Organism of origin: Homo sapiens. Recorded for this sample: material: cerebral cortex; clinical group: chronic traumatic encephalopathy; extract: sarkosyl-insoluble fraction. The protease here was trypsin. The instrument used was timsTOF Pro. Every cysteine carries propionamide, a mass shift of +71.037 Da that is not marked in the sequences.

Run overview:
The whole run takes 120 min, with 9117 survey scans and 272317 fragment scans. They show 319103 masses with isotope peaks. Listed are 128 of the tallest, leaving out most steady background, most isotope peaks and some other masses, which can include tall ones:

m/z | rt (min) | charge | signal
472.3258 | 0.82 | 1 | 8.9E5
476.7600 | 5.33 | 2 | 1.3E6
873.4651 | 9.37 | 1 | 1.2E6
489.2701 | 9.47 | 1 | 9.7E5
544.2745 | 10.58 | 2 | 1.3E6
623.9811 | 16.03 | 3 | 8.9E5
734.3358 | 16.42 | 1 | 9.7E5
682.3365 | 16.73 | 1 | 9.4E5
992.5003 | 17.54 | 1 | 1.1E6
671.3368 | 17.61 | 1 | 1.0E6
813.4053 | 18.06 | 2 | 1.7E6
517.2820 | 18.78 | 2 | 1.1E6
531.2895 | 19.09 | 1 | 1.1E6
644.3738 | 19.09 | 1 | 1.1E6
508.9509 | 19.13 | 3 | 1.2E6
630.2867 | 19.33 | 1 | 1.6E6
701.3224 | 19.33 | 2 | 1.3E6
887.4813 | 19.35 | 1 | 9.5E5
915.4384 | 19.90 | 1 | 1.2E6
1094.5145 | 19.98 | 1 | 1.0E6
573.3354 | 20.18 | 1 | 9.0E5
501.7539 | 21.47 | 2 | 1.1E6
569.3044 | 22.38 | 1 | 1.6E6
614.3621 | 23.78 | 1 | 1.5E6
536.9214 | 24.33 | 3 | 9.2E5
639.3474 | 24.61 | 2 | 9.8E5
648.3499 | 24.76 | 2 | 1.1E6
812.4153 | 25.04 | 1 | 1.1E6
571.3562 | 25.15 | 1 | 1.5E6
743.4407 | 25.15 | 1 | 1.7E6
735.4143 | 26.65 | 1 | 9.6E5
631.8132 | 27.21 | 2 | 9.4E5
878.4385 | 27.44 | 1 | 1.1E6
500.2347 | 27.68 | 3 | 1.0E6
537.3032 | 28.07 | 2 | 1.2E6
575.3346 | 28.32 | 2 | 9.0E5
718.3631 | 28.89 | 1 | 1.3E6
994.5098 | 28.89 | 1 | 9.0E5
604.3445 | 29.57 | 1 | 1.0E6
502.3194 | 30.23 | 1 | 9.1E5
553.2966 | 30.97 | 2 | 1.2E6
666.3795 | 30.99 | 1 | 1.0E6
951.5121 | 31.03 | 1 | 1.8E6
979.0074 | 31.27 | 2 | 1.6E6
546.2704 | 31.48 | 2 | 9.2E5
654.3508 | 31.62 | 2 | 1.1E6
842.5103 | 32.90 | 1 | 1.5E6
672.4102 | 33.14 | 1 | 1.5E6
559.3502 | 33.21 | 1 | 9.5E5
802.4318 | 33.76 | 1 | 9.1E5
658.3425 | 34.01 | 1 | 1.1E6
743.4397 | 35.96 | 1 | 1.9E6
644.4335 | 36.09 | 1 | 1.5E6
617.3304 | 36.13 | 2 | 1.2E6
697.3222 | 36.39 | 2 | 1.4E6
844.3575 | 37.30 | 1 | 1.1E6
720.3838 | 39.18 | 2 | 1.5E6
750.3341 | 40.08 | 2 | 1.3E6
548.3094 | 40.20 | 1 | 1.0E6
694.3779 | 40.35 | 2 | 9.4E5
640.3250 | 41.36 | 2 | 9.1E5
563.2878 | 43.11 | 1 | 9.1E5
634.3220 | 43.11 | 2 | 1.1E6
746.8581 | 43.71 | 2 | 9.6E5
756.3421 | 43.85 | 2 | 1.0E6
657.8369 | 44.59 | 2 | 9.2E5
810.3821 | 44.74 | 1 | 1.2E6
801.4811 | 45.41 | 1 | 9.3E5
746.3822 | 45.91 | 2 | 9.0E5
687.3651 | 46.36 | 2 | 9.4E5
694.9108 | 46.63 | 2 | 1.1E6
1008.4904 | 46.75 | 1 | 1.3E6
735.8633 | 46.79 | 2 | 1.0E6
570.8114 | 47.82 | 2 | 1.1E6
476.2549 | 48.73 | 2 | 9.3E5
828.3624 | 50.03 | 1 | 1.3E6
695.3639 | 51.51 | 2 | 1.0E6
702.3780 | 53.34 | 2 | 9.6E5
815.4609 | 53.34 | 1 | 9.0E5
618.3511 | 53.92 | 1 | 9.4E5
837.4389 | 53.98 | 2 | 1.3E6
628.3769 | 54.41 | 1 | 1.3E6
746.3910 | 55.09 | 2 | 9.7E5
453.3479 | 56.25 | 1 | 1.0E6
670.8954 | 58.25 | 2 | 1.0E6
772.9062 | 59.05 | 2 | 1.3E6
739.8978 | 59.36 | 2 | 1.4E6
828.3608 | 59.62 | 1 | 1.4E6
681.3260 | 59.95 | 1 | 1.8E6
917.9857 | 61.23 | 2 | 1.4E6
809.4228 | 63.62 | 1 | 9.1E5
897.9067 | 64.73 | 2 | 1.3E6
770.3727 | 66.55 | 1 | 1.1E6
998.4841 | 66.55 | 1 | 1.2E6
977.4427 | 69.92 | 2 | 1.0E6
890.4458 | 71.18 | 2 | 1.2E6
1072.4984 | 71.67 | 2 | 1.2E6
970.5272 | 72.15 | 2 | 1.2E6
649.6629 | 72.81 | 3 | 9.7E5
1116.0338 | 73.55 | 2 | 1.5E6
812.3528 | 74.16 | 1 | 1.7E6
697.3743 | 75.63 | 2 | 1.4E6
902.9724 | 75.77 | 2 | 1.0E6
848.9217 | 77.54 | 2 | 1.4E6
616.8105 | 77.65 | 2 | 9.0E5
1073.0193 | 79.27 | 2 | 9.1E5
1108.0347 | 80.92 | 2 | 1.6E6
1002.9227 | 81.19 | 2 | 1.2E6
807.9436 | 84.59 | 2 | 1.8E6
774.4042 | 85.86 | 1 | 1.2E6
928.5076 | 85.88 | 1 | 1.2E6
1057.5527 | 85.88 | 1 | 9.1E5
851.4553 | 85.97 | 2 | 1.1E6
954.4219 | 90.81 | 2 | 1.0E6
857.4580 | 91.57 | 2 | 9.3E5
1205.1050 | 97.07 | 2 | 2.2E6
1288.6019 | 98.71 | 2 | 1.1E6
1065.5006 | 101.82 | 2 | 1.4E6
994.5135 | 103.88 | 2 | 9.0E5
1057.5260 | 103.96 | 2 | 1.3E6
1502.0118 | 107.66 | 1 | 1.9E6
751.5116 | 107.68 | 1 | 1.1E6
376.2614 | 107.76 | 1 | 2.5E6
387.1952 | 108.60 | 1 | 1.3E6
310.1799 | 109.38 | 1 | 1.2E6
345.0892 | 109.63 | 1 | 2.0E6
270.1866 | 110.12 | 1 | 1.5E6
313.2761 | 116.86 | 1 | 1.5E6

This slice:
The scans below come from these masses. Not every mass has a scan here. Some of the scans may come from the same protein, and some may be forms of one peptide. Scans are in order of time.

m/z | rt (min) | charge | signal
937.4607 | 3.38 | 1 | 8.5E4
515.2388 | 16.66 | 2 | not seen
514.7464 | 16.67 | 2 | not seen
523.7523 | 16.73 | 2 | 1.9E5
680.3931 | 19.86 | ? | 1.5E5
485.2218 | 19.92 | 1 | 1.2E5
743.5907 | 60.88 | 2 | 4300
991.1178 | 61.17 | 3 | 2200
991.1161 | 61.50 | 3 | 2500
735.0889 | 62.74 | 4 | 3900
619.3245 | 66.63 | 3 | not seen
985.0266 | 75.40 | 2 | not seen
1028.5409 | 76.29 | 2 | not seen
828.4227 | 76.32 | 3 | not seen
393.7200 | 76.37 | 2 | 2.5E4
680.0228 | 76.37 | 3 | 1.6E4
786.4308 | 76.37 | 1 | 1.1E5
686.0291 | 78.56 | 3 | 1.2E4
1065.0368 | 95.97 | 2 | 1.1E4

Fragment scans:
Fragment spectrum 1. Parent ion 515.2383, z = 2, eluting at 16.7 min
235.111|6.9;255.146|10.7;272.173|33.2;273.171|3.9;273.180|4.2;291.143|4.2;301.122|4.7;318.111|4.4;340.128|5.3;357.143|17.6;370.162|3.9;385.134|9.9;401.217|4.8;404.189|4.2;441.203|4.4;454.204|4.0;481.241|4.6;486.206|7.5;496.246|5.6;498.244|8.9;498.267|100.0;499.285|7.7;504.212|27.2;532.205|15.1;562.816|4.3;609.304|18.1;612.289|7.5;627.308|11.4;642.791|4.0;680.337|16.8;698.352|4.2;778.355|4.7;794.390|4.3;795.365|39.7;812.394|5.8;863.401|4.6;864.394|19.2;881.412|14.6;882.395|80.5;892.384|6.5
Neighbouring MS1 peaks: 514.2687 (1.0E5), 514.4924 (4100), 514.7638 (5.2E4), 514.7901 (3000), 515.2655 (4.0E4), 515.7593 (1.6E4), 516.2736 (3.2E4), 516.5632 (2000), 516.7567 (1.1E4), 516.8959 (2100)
Rank 1: FSN[Ammonia-loss]AEPEPR
Probability correct: 75%
Other contenders: something else (25%)
Peak assignments:
ion	m/z
y2	272.173
y3	401.217
y4	498.267
y5	627.308
y6	698.352
y7	795.365
y8	882.395
b2	235.111
b5	532.205
y2-NH3	255.146
y4-NH3	481.241
y5-H2O	609.304
y6-H2O	680.337
y8-H2O	864.394
a5	504.212
internal SN[Ammonia-loss]AE	385.134

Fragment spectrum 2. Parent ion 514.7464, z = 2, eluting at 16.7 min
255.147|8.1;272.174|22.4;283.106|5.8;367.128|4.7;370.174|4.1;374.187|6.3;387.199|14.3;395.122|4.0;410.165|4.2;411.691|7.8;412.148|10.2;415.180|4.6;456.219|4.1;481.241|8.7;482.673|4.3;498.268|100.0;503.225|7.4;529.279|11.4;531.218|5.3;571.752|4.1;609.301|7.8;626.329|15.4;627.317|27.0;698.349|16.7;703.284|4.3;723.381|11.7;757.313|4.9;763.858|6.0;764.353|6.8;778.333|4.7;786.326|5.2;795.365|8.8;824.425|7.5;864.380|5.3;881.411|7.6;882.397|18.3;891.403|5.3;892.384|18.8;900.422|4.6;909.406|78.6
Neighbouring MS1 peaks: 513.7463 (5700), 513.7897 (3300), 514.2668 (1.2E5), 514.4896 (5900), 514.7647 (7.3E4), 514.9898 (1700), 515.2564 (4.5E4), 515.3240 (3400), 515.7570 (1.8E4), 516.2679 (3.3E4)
Rank 1: FS[Dehydrated]NAEPEPR
Probability correct: 90%
Peak assignments:
ion	m/z
y2	272.174
y4	498.268
y5	627.317
y6	698.349
y8	881.411
b5	531.218
b7	757.313
y2-NH3	255.147
y4-NH3	481.241
y5-H2O	609.301
y7-NH3	795.365
y8-NH3	864.380
a5	503.225

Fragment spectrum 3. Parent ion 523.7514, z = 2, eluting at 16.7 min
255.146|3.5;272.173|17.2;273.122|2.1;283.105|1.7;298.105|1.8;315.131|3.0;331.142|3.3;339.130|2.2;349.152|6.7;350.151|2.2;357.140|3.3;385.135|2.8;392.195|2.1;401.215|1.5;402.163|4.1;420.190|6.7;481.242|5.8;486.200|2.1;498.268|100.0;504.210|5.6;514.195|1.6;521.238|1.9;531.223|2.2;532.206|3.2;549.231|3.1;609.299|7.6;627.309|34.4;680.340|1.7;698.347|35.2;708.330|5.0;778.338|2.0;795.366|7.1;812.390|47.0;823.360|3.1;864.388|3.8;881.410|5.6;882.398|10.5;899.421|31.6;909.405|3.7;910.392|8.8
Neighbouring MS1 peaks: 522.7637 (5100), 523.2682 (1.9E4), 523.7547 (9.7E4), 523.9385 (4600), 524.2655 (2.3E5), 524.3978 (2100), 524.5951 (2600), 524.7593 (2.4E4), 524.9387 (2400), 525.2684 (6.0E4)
Against scan 2, this peptide measures about 18.01 Da heavier. The peaks in common include scan 2's y2, y4, y5 and y6. Shifted by that mass: that scan's b5 to 549.231, y8 to 899.421.
Rank 1: FSNAEPEPR
Probability correct: 99%
Peak assignments:
ion	m/z
y2	272.173
y3	401.215
y4	498.268
y5	627.309
y6	698.347
y7	812.390
y8	899.421
b3	349.152
b4	420.190
b5	549.231
y2-NH3	255.146
y4-NH3	481.242
y5-H2O	609.299
y6-H2O	680.340
y7-NH3	795.366
y8-H2O	881.410
y8-NH3	882.398
b3-H2O	331.142
b5-H2O	531.223
b5-NH3	532.206
a4	392.195
a5	521.238
internal NAE	315.131
internal SNAE	402.163

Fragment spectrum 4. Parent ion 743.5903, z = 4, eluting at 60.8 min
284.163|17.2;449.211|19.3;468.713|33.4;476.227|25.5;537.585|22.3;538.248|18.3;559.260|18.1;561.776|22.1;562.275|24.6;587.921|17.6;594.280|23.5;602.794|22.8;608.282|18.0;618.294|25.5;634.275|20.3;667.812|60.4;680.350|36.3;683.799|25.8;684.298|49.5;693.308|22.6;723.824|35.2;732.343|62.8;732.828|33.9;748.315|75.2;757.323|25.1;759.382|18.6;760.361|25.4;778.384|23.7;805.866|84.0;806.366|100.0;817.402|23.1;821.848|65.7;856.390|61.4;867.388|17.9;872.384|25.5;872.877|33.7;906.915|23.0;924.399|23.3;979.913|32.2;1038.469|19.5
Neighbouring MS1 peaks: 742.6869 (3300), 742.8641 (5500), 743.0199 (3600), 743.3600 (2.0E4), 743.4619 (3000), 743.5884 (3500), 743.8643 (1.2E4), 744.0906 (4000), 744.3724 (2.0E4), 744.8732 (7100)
Rank 1: no confident match

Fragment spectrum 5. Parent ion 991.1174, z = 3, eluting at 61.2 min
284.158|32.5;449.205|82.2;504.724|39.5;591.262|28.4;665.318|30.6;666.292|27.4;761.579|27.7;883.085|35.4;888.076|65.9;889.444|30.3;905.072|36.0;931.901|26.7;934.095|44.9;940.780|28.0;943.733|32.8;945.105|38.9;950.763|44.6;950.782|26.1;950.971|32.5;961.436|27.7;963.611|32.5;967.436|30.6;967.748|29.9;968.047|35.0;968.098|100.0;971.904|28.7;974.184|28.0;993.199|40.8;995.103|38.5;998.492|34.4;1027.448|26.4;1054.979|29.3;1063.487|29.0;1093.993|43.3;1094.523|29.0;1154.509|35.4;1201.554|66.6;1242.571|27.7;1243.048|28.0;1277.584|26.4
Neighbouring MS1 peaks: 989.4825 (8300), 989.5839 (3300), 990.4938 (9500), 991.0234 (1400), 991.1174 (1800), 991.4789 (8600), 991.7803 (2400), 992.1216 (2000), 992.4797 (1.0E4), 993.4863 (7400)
Rank 1: STLM[Oxidation]NTLFNTTFETEEASH[Oxidation]HEACVR
Probability correct: 15%
Other contenders: STLM[Oxidation]NTLFNTTFETEEASHH[Oxidation]EACVR (15%); something else (70%)
Peak assignments for the first candidate:
ion	m/z
y16²⁺	967.436
y19²⁺	1154.509
b4	449.205
b19²⁺	1093.993
y8-NH3²⁺	504.724
b3-H2O	284.158

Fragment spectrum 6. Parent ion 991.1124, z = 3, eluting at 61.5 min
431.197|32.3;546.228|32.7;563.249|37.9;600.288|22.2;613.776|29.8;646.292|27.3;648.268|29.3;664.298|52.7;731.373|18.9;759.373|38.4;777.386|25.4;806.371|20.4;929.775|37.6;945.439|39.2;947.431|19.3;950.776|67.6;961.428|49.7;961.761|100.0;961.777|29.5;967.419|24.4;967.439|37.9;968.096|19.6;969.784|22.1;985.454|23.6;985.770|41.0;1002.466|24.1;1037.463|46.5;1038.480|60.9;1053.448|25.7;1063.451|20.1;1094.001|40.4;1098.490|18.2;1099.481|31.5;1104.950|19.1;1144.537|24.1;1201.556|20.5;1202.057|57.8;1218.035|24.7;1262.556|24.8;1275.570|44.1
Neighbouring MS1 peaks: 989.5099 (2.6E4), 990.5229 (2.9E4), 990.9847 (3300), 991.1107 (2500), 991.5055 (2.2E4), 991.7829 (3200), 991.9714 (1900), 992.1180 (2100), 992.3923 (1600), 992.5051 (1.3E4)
Rank 1: STLM[Oxidation]NTLFNTTFETEEASH[Oxidation]HEACVR
Probability correct: 20%
Other contenders: STLM[Oxidation]NTLFNTTFETEEASHH[Oxidation]EACVR (20%); something else (60%)
Peak assignments for the first candidate:
ion	m/z
y16²⁺	967.419
b5	563.249
b6	664.298
b7	777.386
b9	1038.480
b19²⁺	1094.001
b22²⁺	1262.556
b4-H2O	431.197
b5-NH3	546.228
b6-H2O	646.292
b7-H2O	759.373
b21-H2O²⁺	1218.035
prec-CH4SO³⁺	969.784
prec-NH3³⁺	985.454

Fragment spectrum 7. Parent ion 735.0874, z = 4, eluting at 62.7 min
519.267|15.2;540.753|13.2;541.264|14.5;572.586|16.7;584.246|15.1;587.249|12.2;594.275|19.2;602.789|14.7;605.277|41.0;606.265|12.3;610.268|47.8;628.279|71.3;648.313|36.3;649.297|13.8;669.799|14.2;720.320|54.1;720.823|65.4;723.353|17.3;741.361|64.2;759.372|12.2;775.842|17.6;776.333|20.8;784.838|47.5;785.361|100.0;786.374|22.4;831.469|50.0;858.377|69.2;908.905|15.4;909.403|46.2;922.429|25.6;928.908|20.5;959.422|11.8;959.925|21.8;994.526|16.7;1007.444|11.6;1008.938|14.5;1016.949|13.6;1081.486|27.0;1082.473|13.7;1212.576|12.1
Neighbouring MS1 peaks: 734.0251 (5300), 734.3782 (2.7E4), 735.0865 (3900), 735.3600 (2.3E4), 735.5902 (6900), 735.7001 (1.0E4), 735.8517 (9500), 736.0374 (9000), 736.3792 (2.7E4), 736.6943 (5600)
Rank 1: ST[Dehydrated]LM[Oxidation]NTLFNTTFETEEASHHEACVR
Probability correct: 30%
Other contenders: STLM[Oxidation]NT[Dehydrated]LFNTTFETEEASHHEACVR (30%); S[Dehydrated]TLM[Oxidation]NTLFNTTFETEEASHHEACVR (25%)
Peak assignments for the first candidate:
ion	m/z
y4	519.267
y5	648.313
y6	785.361
y7	922.429
y9²⁺	540.753
y10²⁺	605.277
y11²⁺	669.799
y12²⁺	720.320
y13²⁺	784.838
y14²⁺	858.377
y14³⁺	572.586
y15²⁺	908.905
y15³⁺	606.265
y16²⁺	959.422
b7	759.372
y13-H2O²⁺	775.842
y13-NH3²⁺	776.333
y17-H2O²⁺	1007.444
b6-H2O	628.279
b7-H2O	741.361
y12²⁺+i	720.823
y16²⁺+i	959.925

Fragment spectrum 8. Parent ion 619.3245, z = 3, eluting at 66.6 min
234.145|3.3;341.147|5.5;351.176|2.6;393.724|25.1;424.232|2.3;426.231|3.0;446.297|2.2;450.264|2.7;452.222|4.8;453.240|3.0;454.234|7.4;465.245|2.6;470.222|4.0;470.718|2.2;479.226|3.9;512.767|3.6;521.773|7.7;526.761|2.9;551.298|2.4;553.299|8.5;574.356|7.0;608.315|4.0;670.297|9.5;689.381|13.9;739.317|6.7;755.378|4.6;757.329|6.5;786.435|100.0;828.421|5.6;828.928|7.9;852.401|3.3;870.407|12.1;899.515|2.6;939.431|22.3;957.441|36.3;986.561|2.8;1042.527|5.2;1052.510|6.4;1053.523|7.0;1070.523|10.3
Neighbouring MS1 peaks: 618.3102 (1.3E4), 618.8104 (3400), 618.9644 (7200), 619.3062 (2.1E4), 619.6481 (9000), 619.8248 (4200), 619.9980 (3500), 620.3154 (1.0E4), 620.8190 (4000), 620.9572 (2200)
Rank 1: SLGGHVGFDSLPDQLVSK
Probability correct: 99%
Peak assignments:
ion	m/z
y2	234.145
y4	446.297
y5	574.356
y6	689.381
y7	786.435
y7²⁺	393.724
y8	899.515
y8²⁺	450.264
y9	986.561
y16²⁺	828.421
b5	452.222
b6	551.298
b7	608.315
b8	755.378
b9	870.407
b10	957.441
b10²⁺	479.226
b11	1070.523
b9-H2O	852.401
b10-H2O	939.431
b10-H2O²⁺	470.222
b11-H2O	1052.510
b11-H2O²⁺	526.761
a5	424.232
a11	1042.527
internal PDQ	341.147
internal GGHV	351.176
internal PDQLV	553.299
y16²⁺+i	828.928

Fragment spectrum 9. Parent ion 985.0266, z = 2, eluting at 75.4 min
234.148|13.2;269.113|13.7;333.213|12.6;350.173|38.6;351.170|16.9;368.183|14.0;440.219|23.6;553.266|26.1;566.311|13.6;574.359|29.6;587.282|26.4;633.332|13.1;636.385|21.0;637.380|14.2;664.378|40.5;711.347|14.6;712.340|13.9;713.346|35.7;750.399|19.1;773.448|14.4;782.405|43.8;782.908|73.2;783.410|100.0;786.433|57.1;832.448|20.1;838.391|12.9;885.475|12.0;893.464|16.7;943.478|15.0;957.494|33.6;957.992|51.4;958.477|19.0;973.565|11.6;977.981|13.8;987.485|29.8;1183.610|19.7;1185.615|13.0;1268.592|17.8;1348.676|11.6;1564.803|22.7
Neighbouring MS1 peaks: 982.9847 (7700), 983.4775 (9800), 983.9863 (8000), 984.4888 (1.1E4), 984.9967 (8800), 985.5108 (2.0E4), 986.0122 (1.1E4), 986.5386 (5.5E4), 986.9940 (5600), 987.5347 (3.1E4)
Compared with scan 8, this peptide measures about 113.09 Da heavier. Recurring here: that scan's y2, y5 and y7. Moved by the same mass: that scan's b6 to 664.378 (b7 here), b11 to 1183.610 (b12 here).
Rank 1: LSLGGHVGFDSLPDQLVSK
Probability correct: 75%
Other contenders: something else (25%)
Peak assignments:
ion	m/z
y2	234.148
y3	333.213
y5	574.359
y7	786.433
b7	664.378
b12	1183.610
a7	636.385

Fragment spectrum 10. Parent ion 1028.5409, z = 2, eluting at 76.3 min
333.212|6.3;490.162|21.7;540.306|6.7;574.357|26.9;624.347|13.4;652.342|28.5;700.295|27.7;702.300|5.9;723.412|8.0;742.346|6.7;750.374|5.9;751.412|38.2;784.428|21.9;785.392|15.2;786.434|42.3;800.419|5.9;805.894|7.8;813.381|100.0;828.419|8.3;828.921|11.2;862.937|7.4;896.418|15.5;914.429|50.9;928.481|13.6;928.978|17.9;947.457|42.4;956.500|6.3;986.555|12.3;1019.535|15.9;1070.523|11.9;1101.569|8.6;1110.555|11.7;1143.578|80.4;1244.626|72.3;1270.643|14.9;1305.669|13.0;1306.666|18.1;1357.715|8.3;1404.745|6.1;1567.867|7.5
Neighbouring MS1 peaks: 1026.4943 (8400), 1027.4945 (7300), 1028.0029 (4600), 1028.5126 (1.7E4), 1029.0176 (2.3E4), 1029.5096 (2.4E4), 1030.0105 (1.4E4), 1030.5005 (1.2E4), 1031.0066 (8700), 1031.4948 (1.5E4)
Compared with scan 8, this peptide measures about 200.12 Da heavier. Recurring here: scan 8's y5, y7, y9 and y16²⁺. Moved by the same mass: that scan's b5 to 652.342 (b7 here), b6 to 751.412 (b8 here), b9 to 1070.523 (b11 here), b11 to 1270.643 (b13 here).
Rank 1: SLSLGGHVGFDSLPDQLVSK
Probability correct: 99%
Peak assignments:
ion	m/z
y3	333.212
y5	574.357
y7	786.434
y9	986.555
y10	1101.569
y12	1305.669
y13	1404.745
y16²⁺	828.419
y18²⁺	928.481
b7	652.342
b8	751.412
b11	1070.523
b13	1270.643
b16²⁺	805.894
a7	624.347
a8	723.412
prec-H2O²⁺	1019.535
y16²⁺+i	828.921
y18²⁺+i	928.978
y12+i	1306.666

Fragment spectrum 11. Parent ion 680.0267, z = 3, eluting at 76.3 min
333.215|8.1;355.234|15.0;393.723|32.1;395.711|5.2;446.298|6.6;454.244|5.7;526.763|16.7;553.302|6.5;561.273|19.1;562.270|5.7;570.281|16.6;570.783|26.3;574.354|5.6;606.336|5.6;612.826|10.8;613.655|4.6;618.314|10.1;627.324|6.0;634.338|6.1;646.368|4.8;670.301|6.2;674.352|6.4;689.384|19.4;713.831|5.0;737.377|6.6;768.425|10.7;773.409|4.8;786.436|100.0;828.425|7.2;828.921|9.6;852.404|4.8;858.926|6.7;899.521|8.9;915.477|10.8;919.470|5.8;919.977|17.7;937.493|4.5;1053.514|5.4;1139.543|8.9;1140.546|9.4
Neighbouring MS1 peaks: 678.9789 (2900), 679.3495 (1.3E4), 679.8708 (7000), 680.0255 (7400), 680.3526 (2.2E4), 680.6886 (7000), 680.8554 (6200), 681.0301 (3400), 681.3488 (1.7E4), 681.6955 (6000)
Compared with scan 10, the neutral mass is about 18.01 Da lighter. Shared peaks include scan 10's y3, y5, y7 and y16²⁺. Shifted by that mass, divided by the ion's charge: that scan's b7 to 634.338, y18²⁺ to 919.470.
Rank 1: SLS[Dehydrated]LGGHVGFDSLPDQLVSK
Probability correct: 65%
Other contenders: S[Dehydrated]LSLGGHVGFDSLPDQLVSK (20%); something else (15%)
Peak assignments for the first candidate:
ion	m/z
y3	333.215
y4	446.298
y5	574.354
y6	689.384
y7	786.436
y7²⁺	393.723
y8	899.521
y16²⁺	828.425
y18²⁺	919.470
b7	634.338
b9²⁺	395.711
b10	937.493
b11²⁺	526.763
b12	1139.543
b12²⁺	570.281
y7-H2O	768.425
b12-H2O²⁺	561.273
a7	606.336
prec-NH3³⁺	674.352
internal PDQLV	553.302
y16²⁺+i	828.921
b12+i	1140.546

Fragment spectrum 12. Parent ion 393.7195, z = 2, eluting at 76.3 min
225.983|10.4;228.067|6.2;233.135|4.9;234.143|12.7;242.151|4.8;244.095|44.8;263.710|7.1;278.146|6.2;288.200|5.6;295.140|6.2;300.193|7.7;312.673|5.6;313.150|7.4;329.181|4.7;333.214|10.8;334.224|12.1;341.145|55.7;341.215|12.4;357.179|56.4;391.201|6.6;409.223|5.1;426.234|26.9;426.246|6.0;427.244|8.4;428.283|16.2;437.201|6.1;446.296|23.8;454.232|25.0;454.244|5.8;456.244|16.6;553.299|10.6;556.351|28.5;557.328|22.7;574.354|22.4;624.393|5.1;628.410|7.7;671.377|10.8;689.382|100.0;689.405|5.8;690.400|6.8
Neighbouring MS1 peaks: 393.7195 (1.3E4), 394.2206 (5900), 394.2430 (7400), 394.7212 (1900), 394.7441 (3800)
Against scan 8, this peptide measures about 1069.53 Da lighter. Recurring here: scan 8's y2, y4, y5 and y6.
Rank 1: PDQLVSK
Probability correct: 99%
Peak assignments:
ion	m/z
y2	234.143
y3	333.214
y4	446.296
y5	574.354
y6	689.382
b3	341.145
b4	454.232
b5	553.299
y4-H2O	428.283
y5-H2O	556.351
y5-NH3	557.328
y6-H2O	671.377
b4-NH3	437.201
a3	313.150
a4	426.234
internal QL	242.151
internal LVS	300.193
internal QLV	341.215
internal DQL	357.179
internal DQLV	456.244

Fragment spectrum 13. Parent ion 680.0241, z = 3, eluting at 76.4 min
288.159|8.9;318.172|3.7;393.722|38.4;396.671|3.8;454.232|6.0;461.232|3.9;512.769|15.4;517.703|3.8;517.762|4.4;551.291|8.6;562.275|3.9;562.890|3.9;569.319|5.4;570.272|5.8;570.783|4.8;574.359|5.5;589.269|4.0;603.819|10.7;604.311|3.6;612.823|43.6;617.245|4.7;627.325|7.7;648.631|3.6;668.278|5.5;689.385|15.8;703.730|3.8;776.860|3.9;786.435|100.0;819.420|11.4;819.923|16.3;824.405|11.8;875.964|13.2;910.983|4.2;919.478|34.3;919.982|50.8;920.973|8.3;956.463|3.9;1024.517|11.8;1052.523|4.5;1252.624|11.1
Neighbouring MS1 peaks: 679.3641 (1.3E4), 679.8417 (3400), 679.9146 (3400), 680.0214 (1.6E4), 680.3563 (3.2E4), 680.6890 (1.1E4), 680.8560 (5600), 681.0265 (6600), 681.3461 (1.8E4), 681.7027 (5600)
Rank 1: SLSLGGHVGFD[Dehydrated]SLPDQLVSK
Probability correct: 25%
Other contenders: SLSLGGHVGFDS[Dehydrated]LPDQLVSK (5%); something else (70%)
Peak assignments for the first candidate:
ion	m/z
y5	574.359
y6	689.385
y7	786.435
y7²⁺	393.722
y16²⁺	819.420
y17²⁺	875.964
y18²⁺	919.478
b3	288.159
b11	1052.523
b12²⁺	570.272
b13	1252.624
b11-H2O²⁺	517.762
a11	1024.517
internal LPDQ	454.232
y16²⁺+i	819.923
y18²⁺+i	919.982

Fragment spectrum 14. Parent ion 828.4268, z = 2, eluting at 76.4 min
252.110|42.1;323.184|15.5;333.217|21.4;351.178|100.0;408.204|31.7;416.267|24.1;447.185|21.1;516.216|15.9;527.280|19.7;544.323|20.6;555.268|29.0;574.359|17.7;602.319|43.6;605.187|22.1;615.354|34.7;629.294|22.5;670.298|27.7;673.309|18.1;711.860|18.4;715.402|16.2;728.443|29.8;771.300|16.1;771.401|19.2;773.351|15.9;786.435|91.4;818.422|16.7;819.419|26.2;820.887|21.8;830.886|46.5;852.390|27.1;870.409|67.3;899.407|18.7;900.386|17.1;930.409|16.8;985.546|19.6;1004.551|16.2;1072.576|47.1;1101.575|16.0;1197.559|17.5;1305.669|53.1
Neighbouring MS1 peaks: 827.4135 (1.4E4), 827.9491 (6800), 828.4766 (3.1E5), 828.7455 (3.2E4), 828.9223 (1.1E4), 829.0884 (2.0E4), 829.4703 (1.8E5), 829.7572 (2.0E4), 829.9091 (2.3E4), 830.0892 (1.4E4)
Compared with scan 8, the neutral mass is about 200.11 Da lighter. Recurring here: that scan's y5 and y7. Shifted by that mass: scan 8's b5 to 252.110 (b3 here), b6 to 351.178 (b4 here), b7 to 408.204 (b5 here), b8 to 555.268 (b6 here), b9 to 670.298 (b7 here).
Rank 1: GGHVGFDSLPDQLVSK
Probability correct: 99%
Peak assignments:
ion	m/z
y3	333.217
y5	574.359
y7	786.435
y10	1101.575
y12	1305.669
y14²⁺	771.401
b3	252.110
b4	351.178
b5	408.204
b6	555.268
b7	670.298
b9	870.409
b14²⁺	711.860
b9-H2O	852.390
a4	323.184
prec-H2O²⁺	819.419

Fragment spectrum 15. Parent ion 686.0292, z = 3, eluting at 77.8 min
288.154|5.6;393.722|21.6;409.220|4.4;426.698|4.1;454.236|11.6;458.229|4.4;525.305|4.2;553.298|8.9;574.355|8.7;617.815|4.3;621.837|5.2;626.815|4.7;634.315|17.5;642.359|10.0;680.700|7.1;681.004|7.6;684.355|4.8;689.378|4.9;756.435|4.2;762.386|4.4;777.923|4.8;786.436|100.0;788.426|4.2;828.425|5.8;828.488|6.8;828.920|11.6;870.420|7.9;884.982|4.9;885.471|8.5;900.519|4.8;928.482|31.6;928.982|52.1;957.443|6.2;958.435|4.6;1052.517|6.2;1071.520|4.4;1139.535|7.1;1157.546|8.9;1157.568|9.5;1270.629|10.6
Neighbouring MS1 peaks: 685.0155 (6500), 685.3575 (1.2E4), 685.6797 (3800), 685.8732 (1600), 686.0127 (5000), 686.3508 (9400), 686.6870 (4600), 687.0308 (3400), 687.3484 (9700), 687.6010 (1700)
The same neutral mass as scan 10, in a different charge state. Recurring here: that scan's b13, y5, y7, y16²⁺ and y18²⁺.
Rank 1: SLSLGGHVGFDSLPDQLVSK
Probability correct: 90%
Peak assignments:
ion	m/z
y5	574.355
y6	689.378
y7	786.436
y7²⁺	393.722
y16²⁺	828.425
y17²⁺	884.982
y18²⁺	928.482
b3	288.154
b12	1157.568
b13	1270.629
b14²⁺	684.355
y14-H2O²⁺	762.386
b11-H2O	1052.517
b12-H2O	1139.535
b13-H2O²⁺	626.815
internal PDQLV	553.298
y16²⁺+i	828.920
y18²⁺+i	928.982

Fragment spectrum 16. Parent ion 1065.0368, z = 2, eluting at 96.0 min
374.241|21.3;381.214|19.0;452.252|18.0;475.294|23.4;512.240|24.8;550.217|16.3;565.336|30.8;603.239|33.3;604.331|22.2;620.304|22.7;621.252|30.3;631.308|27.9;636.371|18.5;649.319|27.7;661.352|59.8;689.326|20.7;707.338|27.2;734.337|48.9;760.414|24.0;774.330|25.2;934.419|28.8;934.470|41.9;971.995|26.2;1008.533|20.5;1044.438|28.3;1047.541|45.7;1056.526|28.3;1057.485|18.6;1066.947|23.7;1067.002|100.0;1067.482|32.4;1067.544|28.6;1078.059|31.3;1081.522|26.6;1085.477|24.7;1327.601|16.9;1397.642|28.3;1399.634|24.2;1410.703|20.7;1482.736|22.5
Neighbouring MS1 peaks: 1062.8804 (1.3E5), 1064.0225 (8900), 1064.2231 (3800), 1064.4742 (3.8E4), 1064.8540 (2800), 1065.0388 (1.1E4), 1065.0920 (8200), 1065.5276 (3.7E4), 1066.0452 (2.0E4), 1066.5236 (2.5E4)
Rank 1: SVTQGFSFNILCVGETGIGK picked at isotope +1
Probability correct: 45%
Other contenders: SVTQGFSFN[Deamidated]ILCVGETGIGK (40%)
Peak assignments for the first candidate:
ion	m/z
y4	374.241
y5	475.294
y6	604.331
y7	661.352
y8	760.414
y9	934.470
y10	1047.541
b6	620.304
b7	707.338
b10	1081.522
b7-H2O	689.326

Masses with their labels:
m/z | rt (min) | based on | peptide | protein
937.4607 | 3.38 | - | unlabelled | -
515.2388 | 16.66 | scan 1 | FSN[Ammonia-loss]AEPEPR (uncertain) | SEPTIN8, if the peptide is right
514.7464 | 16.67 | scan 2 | FS[Dehydrated]NAEPEPR | SEPTIN8
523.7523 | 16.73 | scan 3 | FSNAEPEPR | SEPTIN8
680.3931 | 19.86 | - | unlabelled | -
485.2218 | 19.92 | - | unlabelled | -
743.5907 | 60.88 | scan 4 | unlabelled | -
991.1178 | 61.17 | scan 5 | STLM[Oxidation]NTLFNTTFETEEASH[Oxidation]HEACVR (only a guess) | SEPTIN8, if the peptide is right
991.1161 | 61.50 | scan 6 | STLM[Oxidation]NTLFNTTFETEEASH[Oxidation]HEACVR (only a guess) | SEPTIN8, if the peptide is right
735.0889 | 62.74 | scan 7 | ST[Dehydrated]LM[Oxidation]NTLFNTTFETEEASHHEACVR (site uncertain) | SEPTIN8
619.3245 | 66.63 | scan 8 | SLGGHVGFDSLPDQLVSK | SEPTIN8
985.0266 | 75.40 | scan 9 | LSLGGHVGFDSLPDQLVSK (uncertain) | SEPTIN8, if the peptide is right
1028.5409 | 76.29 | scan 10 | SLSLGGHVGFDSLPDQLVSK | SEPTIN8
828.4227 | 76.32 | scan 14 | GGHVGFDSLPDQLVSK | SEPTIN8
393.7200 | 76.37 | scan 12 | PDQLVSK | SEPTIN8
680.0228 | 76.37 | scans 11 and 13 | SLS[Dehydrated]LGGHVGFDSLPDQLVSK (site uncertain) | SEPTIN8
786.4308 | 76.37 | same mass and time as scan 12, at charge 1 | PDQLVSK | SEPTIN8
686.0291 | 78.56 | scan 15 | SLSLGGHVGFDSLPDQLVSK | SEPTIN8
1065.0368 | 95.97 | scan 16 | SVTQGFSFNILCVGETGIGK picked at isotope +1 (uncertain) | SEPTIN8

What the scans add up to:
- Scans 2, 3, 7, 8, 10, 11, 12, 14, 15 and 16: 7 peptides of Septin-8 (SEPTIN8, Q92599). These scans cover residues 9-82 of its 483 residues. Scans 1, 5, 6, 9 and 13 may belong here too.